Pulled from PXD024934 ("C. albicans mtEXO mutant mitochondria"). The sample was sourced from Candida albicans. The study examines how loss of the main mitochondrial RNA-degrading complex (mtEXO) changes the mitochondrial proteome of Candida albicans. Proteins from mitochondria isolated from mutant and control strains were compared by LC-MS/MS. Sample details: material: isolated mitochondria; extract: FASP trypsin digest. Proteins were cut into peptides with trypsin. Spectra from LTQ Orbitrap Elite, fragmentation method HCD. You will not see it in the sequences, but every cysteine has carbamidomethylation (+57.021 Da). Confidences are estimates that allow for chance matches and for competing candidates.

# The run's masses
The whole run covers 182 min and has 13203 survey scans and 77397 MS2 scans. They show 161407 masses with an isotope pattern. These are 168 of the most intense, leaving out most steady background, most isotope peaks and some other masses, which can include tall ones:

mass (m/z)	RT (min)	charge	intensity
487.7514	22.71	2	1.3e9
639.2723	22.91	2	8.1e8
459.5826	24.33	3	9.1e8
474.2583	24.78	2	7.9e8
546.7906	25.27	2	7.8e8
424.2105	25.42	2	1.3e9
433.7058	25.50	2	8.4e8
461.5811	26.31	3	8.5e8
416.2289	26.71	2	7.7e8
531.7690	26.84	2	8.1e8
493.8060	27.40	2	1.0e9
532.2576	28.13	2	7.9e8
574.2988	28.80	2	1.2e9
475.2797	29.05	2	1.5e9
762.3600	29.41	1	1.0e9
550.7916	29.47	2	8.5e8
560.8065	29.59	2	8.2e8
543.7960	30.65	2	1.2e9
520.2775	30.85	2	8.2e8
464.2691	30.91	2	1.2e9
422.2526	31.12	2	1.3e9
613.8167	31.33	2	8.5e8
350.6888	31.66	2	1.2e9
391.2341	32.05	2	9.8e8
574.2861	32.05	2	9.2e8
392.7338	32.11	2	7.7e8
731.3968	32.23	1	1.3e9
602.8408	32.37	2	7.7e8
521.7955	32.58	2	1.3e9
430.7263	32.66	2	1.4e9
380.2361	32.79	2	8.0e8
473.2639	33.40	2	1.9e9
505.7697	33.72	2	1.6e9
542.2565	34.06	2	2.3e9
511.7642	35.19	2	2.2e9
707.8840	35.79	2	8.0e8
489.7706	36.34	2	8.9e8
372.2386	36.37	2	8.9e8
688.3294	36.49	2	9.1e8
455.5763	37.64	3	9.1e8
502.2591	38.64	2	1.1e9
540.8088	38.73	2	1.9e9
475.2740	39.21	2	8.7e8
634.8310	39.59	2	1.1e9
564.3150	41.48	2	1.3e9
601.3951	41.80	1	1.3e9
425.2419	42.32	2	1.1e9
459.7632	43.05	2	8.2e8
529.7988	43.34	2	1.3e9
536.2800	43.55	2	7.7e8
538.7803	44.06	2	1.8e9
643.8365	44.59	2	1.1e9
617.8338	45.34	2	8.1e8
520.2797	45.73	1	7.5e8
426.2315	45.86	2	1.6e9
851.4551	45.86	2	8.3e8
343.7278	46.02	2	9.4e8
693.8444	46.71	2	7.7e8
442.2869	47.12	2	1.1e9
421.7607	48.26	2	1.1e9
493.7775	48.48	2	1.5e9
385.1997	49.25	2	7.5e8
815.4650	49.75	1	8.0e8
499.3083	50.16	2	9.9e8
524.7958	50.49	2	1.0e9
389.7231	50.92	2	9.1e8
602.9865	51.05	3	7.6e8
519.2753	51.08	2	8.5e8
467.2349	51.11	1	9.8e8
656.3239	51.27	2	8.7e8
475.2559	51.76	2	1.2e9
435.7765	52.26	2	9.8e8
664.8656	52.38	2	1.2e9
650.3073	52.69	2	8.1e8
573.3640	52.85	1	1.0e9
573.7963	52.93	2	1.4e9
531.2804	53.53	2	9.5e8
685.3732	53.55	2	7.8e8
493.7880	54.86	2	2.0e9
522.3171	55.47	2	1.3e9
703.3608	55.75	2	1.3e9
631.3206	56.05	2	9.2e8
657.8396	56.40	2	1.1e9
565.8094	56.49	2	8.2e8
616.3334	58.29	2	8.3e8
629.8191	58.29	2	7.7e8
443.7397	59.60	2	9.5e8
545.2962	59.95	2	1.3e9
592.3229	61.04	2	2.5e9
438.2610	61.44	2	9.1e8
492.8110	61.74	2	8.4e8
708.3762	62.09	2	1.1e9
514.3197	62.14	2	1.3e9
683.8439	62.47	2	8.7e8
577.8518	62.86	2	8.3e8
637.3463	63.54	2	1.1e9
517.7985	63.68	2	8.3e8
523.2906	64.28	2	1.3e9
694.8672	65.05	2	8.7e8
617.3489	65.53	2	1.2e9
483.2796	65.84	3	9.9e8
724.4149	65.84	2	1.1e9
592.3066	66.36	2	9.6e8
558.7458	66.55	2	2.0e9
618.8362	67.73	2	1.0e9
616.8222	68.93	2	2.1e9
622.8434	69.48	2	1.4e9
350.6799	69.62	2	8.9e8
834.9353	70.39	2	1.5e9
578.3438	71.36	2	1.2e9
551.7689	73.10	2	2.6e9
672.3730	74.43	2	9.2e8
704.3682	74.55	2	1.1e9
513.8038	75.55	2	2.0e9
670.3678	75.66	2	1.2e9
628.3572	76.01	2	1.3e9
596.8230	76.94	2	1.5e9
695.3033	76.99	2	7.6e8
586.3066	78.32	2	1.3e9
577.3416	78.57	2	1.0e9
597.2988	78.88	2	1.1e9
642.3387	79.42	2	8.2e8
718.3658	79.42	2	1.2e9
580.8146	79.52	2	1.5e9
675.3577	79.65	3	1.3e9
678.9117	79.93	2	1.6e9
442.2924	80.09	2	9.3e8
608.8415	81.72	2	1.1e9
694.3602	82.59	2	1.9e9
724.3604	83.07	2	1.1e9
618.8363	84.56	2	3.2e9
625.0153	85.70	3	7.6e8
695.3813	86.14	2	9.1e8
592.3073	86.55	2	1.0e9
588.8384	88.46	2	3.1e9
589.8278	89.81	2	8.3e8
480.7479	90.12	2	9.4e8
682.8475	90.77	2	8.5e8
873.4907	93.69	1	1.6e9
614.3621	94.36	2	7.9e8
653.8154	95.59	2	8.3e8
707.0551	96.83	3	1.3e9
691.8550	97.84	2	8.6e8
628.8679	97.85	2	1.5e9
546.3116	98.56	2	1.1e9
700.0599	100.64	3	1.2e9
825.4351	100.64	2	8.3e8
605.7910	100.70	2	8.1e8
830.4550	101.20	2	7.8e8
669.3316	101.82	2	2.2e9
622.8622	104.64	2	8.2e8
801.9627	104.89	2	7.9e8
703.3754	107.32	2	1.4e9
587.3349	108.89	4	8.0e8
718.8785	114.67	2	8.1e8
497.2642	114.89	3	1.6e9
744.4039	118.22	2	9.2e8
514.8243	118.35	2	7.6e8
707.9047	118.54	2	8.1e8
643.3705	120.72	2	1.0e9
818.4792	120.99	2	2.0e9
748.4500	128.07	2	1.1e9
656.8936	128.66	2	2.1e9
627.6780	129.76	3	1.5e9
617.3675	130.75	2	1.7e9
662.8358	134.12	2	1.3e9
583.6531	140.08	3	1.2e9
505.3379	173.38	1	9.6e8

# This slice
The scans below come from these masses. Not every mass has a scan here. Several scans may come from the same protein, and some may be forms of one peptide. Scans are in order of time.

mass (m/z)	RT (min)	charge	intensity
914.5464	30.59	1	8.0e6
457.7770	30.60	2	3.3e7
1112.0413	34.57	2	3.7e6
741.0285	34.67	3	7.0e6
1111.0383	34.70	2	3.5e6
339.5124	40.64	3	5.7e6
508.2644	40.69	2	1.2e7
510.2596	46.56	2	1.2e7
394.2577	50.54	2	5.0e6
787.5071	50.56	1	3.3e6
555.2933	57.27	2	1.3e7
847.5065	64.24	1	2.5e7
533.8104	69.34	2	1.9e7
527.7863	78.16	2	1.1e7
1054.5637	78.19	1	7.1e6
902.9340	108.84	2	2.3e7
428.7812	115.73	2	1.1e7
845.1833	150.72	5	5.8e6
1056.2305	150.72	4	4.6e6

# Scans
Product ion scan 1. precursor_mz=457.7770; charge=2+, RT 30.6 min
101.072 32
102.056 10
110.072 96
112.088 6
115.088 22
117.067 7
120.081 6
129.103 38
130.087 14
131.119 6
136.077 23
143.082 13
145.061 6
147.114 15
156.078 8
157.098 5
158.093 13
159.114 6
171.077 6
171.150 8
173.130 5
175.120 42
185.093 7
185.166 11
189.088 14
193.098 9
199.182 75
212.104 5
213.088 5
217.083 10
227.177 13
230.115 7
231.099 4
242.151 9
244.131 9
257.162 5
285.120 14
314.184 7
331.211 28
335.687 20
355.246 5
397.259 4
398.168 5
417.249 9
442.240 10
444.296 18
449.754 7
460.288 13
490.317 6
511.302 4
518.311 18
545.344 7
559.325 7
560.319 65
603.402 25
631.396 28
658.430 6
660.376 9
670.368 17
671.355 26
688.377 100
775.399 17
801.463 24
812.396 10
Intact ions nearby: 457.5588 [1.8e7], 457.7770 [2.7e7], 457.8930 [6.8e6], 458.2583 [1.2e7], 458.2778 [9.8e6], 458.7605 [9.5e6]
Putative peptide: LLQTQGVR, probability 99%
Annotated peaks: 175.12 [y1], 331.21 [y3], 560.32 [y5], 688.38 [y6], 801.46 [y7], 227.18 [b2], 158.09 [y1-NH3], 257.16 [y2-NH3], 314.18 [y3-NH3], 442.24 [y4-NH3], 670.37 [y6-H2O], 671.36 [y6-NH3], 335.69 [y6-H2O++], 199.18 [a2], 129.10 [GV-CO internal], 157.10 [GV internal], 212.10 [QT-H2O internal], 230.12 [QT internal], 242.15 [LQ internal], 101.07 [immonium Q], 112.09 [immonium R-NH3]
Probably co-isolated: SGVVSEDDANHIK, charge 3, m/z 457.56; its peaks: 145.06 [b2], 147.11 [y1], 244.13 [b3], 397.26 [y3], 511.30 [y4], 812.40 [y7]

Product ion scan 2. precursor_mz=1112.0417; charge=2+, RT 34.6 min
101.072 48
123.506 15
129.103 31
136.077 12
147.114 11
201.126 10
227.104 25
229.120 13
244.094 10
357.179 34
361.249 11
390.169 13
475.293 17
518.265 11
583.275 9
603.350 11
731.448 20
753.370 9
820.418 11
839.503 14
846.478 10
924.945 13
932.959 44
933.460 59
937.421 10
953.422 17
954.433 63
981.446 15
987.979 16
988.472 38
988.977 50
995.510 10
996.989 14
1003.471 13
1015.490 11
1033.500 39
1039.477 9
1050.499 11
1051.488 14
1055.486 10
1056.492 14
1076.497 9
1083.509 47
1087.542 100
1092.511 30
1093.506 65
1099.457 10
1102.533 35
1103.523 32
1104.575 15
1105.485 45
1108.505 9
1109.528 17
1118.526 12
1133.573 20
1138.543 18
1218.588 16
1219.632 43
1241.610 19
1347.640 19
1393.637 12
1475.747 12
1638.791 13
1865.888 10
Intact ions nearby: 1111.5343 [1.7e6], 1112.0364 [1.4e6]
Putative peptide: LDQPEYKEDEQDKQNTLK selected as M+2, probability 99%
Annotated peaks: 147.11 [y1], 361.25 [y3], 475.29 [y4], 603.35 [y5], 731.45 [y6], 846.48 [y7], 1218.59 [y10], 1347.64 [y11], 1475.75 [y12], 1638.79 [y13], 932.96 [y15++], 996.99 [y16++], 229.12 [b2], 357.18 [b3], 583.28 [b5], 1003.47 [b8], 1118.53 [b9], 981.45 [b16++], 129.10 [y1-H2O], 987.98 [y16-H2O++], 988.47 [y16-NH3++], 201.13 [a2], 1102.53 [precursor-NH3++], 390.17 [PEY internal], 518.27 [PEYK internal], 101.07 [immonium Q], 136.08 [immonium Y], 933.46 [y15++ 13C], 988.98 [y16-NH3++ 13C]

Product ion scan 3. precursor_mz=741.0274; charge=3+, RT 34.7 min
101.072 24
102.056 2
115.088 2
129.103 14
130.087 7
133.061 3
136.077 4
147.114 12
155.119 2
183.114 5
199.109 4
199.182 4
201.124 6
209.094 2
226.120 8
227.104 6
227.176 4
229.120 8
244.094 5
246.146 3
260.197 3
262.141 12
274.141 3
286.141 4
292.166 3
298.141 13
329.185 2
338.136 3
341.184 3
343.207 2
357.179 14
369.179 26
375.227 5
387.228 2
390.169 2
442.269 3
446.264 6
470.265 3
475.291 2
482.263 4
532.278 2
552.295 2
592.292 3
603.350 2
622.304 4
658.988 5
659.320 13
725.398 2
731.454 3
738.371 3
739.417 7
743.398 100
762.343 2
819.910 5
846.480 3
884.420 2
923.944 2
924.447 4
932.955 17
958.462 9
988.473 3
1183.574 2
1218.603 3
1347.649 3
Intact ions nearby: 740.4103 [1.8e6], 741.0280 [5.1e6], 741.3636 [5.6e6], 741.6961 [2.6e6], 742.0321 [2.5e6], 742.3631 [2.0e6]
Putative peptide: LDQPEYKEDEQDKQNTLK, probability 99%
Annotated peaks: 147.11 [y1], 260.20 [y2], 475.29 [y4], 603.35 [y5], 731.45 [y6], 846.48 [y7], 552.30 [y9++], 1218.60 [y10], 1347.65 [y11], 738.37 [y12++], 819.91 [y13++], 884.42 [y14++], 932.96 [y15++], 622.30 [y15+++], 229.12 [b2], 357.18 [b3], 129.10 [y1-H2O], 130.09 [y1-NH3], 923.94 [y15-H2O++], 924.45 [y15-NH3++], 988.47 [y16-NH3++], 201.12 [a2], 329.19 [a3], 390.17 [PEY internal], 101.07 [immonium Q], 102.06 [immonium E], 136.08 [immonium Y]

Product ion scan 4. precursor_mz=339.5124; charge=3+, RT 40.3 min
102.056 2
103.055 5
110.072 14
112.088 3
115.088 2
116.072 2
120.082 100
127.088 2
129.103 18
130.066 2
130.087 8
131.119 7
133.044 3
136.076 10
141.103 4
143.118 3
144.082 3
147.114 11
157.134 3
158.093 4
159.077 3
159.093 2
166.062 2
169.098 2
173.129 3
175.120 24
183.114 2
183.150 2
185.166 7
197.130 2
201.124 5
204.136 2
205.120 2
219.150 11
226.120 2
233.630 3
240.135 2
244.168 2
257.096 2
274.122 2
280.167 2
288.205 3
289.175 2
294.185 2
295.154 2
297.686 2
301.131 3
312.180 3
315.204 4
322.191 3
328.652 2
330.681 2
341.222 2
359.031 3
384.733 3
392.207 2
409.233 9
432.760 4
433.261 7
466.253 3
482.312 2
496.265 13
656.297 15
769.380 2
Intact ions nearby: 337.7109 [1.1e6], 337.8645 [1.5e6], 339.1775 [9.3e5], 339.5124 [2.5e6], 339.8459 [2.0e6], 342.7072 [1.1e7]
Putative peptide: FVLCSPHR selected as M+1, probability 99%
Annotated peaks: 175.12 [y1], 312.18 [y2], 409.23 [y3], 205.12 [y3++], 496.27 [y4], 656.30 [y5], 328.65 [y5++], 769.38 [y6], 158.09 [y1-NH3], 295.15 [y2-NH3], 392.21 [y3-NH3], 219.15 [a2], 274.12 [LC internal], 110.07 [immonium H], 112.09 [immonium R-NH3], 120.08 [immonium F], 133.04 [immonium C(cam)]

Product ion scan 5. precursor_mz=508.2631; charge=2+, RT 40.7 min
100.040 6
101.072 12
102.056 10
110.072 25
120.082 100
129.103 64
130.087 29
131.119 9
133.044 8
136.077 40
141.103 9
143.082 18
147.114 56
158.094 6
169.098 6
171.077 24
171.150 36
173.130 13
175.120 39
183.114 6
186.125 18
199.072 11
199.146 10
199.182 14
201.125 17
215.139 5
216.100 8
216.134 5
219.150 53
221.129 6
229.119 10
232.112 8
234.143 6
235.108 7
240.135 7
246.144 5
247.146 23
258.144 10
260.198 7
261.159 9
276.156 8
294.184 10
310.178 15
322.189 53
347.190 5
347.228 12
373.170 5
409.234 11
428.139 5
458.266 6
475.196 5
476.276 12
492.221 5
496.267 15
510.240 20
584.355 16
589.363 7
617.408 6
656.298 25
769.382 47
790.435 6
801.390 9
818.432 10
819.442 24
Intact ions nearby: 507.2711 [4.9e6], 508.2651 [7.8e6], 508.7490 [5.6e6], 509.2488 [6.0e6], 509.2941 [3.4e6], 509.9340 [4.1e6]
Putative peptide: FVLCSPHR, probability 99%
Annotated peaks: 175.12 [y1], 409.23 [y3], 496.27 [y4], 656.30 [y5], 769.38 [y6], 247.15 [b2], 158.09 [y1-NH3], 219.15 [a2], 110.07 [immonium H], 120.08 [immonium F], 133.04 [immonium C(cam)]

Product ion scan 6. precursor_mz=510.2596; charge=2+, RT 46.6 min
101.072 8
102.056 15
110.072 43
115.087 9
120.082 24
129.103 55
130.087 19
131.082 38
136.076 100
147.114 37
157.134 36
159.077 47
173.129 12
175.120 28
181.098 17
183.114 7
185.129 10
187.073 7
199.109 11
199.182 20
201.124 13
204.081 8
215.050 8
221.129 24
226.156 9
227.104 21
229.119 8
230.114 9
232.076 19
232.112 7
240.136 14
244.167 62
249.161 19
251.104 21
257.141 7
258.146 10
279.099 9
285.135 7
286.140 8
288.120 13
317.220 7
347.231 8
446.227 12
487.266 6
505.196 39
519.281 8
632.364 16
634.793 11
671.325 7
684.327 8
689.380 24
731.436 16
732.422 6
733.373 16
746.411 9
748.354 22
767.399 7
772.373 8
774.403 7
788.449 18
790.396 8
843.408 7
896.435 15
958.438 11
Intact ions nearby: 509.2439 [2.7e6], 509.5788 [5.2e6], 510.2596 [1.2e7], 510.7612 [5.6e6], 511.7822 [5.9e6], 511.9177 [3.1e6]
Putative peptide: SALPEYDPK, probability 98%
Annotated peaks: 147.11 [y1], 244.17 [y2], 748.35 [y6], 159.08 [b2], 129.10 [y1-H2O], 130.09 [y1-NH3], 226.16 [y2-H2O], 843.41 [y7-H2O], 131.08 [a2], 505.20 [PEYD internal], 102.06 [immonium E], 136.08 [immonium Y]

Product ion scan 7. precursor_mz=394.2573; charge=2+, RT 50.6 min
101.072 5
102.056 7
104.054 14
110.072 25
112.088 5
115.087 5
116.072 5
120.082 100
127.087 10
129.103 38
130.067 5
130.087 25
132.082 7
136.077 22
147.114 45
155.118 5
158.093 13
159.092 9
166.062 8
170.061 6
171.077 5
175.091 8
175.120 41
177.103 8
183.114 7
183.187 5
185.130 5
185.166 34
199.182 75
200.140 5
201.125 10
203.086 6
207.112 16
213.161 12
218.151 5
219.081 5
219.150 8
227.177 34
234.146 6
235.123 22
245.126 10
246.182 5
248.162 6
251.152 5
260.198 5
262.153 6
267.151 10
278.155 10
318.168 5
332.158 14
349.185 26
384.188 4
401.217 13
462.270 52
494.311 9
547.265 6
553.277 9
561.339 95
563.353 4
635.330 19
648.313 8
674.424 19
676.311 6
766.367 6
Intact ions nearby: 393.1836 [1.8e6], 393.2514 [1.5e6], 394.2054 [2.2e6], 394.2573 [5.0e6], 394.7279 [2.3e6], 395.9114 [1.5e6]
Putative peptide: LLVISSR, probability 99%
Annotated peaks: 175.12 [y1], 262.15 [y2], 349.19 [y3], 462.27 [y4], 561.34 [y5], 674.42 [y6], 227.18 [b2], 158.09 [y1-NH3], 245.13 [y2-NH3], 332.16 [y3-NH3], 199.18 [a2], 112.09 [immonium R-NH3]

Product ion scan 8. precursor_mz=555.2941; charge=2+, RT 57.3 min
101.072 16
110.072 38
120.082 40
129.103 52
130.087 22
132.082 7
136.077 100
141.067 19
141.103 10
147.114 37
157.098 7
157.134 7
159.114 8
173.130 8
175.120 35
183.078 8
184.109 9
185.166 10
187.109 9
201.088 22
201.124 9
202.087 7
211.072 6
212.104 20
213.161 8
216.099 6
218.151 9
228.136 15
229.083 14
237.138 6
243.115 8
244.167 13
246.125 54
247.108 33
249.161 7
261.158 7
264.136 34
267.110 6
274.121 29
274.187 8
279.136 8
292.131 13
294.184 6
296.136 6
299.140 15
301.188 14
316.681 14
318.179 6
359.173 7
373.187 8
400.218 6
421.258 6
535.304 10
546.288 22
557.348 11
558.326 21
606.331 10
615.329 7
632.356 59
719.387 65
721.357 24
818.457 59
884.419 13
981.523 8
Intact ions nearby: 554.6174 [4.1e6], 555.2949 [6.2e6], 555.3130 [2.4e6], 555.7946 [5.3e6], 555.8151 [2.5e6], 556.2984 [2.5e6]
Putative peptide: QYVSPNFVR, probability 99%
Annotated peaks: 175.12 [y1], 274.19 [y2], 421.26 [y3], 535.30 [y4], 632.36 [y5], 316.68 [y5++], 719.39 [y6], 818.46 [y7], 981.52 [y8], 292.13 [b2], 615.33 [y5-NH3], 274.12 [b2-H2O], 373.19 [b3-H2O], 101.07 [a1], 264.14 [a2], 546.29 [precursor-H2O++], 159.11 [VS-CO internal], 184.11 [PN-CO internal], 187.11 [VS internal], 212.10 [PN internal], 359.17 [PNF internal], 120.08 [immonium F], 136.08 [immonium Y]

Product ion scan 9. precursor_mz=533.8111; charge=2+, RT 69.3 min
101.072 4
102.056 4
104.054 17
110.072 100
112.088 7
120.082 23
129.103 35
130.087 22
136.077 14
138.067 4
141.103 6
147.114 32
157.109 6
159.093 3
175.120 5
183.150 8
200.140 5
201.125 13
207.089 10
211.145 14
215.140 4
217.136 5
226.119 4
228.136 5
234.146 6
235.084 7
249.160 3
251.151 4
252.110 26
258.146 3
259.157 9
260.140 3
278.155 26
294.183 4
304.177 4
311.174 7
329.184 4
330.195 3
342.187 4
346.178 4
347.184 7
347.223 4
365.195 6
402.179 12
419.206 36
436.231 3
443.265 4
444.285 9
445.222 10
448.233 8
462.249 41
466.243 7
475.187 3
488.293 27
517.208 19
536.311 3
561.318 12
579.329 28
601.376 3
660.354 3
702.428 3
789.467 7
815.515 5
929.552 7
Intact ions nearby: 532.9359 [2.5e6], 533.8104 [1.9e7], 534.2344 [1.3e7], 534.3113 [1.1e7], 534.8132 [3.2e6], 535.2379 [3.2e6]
Putative peptide: HNLTLPLMK, probability 99%
Annotated peaks: 147.11 [y1], 278.16 [y2], 488.29 [y4], 601.38 [y5], 702.43 [y6], 815.52 [y7], 929.55 [y8], 252.11 [b2], 365.20 [b3], 466.24 [b4], 579.33 [b5], 789.47 [b7], 129.10 [y1-H2O], 130.09 [y1-NH3], 235.08 [b2-NH3], 347.18 [b3-H2O], 448.23 [b4-H2O], 561.32 [b5-H2O], 183.15 [LP-CO internal], 200.14 [NL-CO internal], 211.15 [LP internal], 215.14 [LT internal], 228.14 [NL internal], 311.17 [NLT-H2O internal], 329.18 [NLT internal], 342.19 [PLM internal], 104.05 [immonium M], 110.07 [immonium H]

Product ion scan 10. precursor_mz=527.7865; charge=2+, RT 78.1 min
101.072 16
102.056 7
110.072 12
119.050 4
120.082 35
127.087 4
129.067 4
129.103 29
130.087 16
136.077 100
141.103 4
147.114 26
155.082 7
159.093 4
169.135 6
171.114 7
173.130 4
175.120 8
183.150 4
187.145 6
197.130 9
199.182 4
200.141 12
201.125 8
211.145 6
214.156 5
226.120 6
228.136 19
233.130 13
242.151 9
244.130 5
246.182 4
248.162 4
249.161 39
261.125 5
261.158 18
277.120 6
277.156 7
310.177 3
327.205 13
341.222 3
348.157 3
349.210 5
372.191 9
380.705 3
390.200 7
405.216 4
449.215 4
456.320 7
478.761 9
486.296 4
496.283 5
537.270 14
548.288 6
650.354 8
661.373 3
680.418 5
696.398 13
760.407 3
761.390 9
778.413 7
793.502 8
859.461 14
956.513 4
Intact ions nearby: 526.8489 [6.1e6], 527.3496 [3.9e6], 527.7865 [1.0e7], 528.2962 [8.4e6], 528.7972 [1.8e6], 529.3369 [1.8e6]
Putative peptide: YLQIFENK, probability 99%
Annotated peaks: 147.11 [y1], 261.16 [y2], 390.20 [y3], 537.27 [y4], 650.35 [y5], 778.41 [y6], 277.16 [b2], 405.22 [b3], 129.10 [y1-H2O], 130.09 [y1-NH3], 244.13 [y2-NH3], 372.19 [y3-H2O], 760.41 [y6-H2O], 761.39 [y6-NH3], 380.71 [y6-H2O++], 249.16 [a2], 214.16 [LQ-CO internal], 242.15 [LQ internal], 277.12 [FE internal], 101.07 [immonium Q], 102.06 [immonium E], 120.08 [immonium F], 136.08 [immonium Y]

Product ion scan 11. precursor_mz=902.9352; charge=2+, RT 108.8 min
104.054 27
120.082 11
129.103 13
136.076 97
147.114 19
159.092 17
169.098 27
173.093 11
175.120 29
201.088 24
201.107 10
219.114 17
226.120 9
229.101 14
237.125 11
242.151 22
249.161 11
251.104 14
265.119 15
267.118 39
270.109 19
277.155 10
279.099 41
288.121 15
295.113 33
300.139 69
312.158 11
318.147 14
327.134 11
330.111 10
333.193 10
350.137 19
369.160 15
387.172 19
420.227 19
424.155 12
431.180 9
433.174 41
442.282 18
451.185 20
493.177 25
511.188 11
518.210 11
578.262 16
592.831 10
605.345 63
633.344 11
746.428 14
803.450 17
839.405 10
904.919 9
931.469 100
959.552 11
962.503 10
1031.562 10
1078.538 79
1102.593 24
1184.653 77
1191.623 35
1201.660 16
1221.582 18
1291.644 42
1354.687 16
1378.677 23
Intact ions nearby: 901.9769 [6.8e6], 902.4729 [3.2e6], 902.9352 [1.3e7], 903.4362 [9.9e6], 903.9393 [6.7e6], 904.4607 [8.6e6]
Putative peptide: YDATYIFPNDYPAVR, probability 99%
Annotated peaks: 175.12 [y1], 442.28 [y4], 605.35 [y5], 931.47 [y8], 1078.54 [y9], 1191.62 [y10], 1354.69 [y11], 279.10 [b2], 350.14 [b3], 451.19 [b4], 433.17 [b4-H2O], 251.10 [a2], 270.11 [DAT-H2O internal], 288.12 [DAT internal], 327.13 [PND internal], 120.08 [immonium F], 136.08 [immonium Y]

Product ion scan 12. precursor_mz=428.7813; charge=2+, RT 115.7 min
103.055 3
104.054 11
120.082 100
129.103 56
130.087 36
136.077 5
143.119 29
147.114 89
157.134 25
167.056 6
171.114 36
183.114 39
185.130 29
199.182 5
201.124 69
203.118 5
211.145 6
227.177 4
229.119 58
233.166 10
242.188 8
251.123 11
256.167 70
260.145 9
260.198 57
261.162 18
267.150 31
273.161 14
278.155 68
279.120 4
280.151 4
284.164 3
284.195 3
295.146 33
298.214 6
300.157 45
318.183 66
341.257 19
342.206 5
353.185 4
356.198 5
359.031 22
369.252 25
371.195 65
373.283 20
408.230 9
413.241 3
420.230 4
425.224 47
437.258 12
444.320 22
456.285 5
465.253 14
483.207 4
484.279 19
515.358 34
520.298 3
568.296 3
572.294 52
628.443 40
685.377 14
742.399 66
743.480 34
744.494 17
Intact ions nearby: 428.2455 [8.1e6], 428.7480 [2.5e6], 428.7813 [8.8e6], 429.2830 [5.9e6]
Putative peptide: LDLAAILK, probability 99%
Annotated peaks: 147.11 [y1], 260.20 [y2], 373.28 [y3], 444.32 [y4], 515.36 [y5], 628.44 [y6], 229.12 [b2], 342.21 [b3], 413.24 [b4], 484.28 [b5], 129.10 [y1-H2O], 130.09 [y1-NH3], 242.19 [y2-H2O], 201.12 [a2], 456.29 [a5], 256.17 [LAA internal], 298.21 [AIL internal], 300.16 [DLA internal], 369.25 [LAAI internal], 371.20 [DLAA internal]
Probably co-isolated: LGIFFMK, charge 2, m/z 428.25; its peaks: 171.11 [b2], 278.16 [y2], 425.22 [y3], 572.29 [y4], 685.38 [y5], 742.40 [y6]

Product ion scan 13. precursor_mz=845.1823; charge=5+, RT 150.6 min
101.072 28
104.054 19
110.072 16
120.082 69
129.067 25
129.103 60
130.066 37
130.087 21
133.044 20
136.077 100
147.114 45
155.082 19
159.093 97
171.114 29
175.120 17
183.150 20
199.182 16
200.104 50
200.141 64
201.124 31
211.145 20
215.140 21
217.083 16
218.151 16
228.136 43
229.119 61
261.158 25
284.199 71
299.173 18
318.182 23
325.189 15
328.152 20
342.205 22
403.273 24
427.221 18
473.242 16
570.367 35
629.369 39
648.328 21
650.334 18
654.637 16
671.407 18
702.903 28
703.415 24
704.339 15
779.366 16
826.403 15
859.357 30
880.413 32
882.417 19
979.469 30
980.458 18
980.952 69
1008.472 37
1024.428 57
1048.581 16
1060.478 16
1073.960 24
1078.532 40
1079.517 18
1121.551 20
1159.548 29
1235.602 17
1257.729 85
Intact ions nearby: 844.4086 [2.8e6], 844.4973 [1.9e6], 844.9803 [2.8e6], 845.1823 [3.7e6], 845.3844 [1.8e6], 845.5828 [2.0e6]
Putative peptide: GAAMGCSNPHPHGQAWCLDVIPTEVKDELDNMSEYYK selected as M+2, probability 60%; or another sequence or form, probability 40%
Annotated peaks: 147.11 [y1], 473.24 [y3], 980.95 [y16++], 129.07 [b2], 200.10 [b3], 1024.43 [b19++], 1073.96 [b20++], 129.10 [y1-H2O], 130.09 [y1-NH3], 101.07 [a2], 328.15 [PTE internal], 427.22 [PTEV internal], 104.05 [immonium M], 110.07 [immonium H], 133.04 [immonium C(cam)], 136.08 [immonium Y], 159.09 [immonium W]

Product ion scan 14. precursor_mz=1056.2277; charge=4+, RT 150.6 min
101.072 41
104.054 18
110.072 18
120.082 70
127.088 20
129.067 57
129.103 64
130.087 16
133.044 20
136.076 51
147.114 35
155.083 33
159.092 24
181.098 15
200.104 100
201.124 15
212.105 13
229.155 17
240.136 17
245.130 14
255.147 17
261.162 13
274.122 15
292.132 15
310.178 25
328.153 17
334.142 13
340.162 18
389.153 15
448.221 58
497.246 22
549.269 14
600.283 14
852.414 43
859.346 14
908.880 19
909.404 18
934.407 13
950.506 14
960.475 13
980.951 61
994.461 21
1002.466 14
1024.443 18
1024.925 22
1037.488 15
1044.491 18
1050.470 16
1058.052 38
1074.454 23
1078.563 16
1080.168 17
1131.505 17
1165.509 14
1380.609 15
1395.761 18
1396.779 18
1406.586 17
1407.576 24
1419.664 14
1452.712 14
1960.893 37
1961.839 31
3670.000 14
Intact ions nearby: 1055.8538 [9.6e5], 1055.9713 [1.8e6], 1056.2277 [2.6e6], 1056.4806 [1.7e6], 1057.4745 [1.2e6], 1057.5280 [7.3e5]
Putative peptide: GAAMGCSN[Deamidated]PHPHGQAWCLDVIPTEVKDELDNMSEYYK selected as M+1, probability 55%; or GAAMGCSNPHPHGQ[Deamidated]AWCLDVIPTEVKDELDNMSEYYK selected as M+1, probability 20%; or GAAMGCSNPHPHGQAWCLDVIPTEVKDELDNMSEYYK selected as M+2, probability 15%
Annotated peaks, taking the likeliest candidate: 147.11 [y1], 310.18 [y2], 934.41 [y7], 1406.59 [y11], 1960.89 [y16], 980.95 [y16++], 1037.49 [y17++], 129.07 [b2], 200.10 [b3], 1024.93 [b19++], 1074.45 [b20++], 129.10 [y1-H2O], 130.09 [y1-NH3], 101.07 [a2], 274.12 [AAM internal], 328.15 [PTE internal], 389.15 [CLD internal], 104.05 [immonium M], 110.07 [immonium H], 133.04 [immonium C(cam)], 136.08 [immonium Y], 159.09 [immonium W]

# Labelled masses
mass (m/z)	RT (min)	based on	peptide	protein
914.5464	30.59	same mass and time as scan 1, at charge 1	LLQTQGVR	GAL7
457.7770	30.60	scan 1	LLQTQGVR	GAL7
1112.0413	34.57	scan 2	LDQPEYKEDEQDKQNTLK selected as M+2	GAL7
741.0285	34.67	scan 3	LDQPEYKEDEQDKQNTLK	GAL7
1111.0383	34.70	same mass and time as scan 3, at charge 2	LDQPEYKEDEQDKQNTLK	GAL7
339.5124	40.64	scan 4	FVLCSPHR selected as M+1	GAL7
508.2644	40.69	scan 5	FVLCSPHR	GAL7
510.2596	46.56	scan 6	SALPEYDPK	GAL7
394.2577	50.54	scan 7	LLVISSR	CSI2
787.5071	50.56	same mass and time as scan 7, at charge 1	LLVISSR	CSI2
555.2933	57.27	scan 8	QYVSPNFVR	CSI2
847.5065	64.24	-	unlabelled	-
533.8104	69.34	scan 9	HNLTLPLMK	GAL7
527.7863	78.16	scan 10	YLQIFENK	GAL7
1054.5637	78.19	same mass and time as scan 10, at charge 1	YLQIFENK	GAL7
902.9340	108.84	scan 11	YDATYIFPNDYPAVR	GAL7
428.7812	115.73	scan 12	LDLAAILK	GAL7
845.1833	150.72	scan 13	GAAMGCSNPHPHGQAWCLDVIPTEVKDELDNMSEYYK selected as M+2 (uncertain)	GAL7, if the peptide is right
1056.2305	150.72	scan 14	GAAMGCSN[Deamidated]PHPHGQAWCLDVIPTEVKDELDNMSEYYK selected as M+1 (uncertain)	GAL7

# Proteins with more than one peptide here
- Scans 1, 2, 3, 4, 5, 6, 9, 10, 11, 12 and 14: 9 peptides of Galactose-1-phosphate uridylyltransferase (GAL7, A0A1D8PCM2). These scans cover residues 40-47, 62-70, 88-120, 123-130, 142-150, 181-225 and 287-294 of its 386 residues. Scan 13 may belong here too.
- Scans 7 and 8: 2 peptides of Csi2p (CSI2, A0A1D8PFE1). These scans cover residues 28-34 and 242-250 of its 292 residues.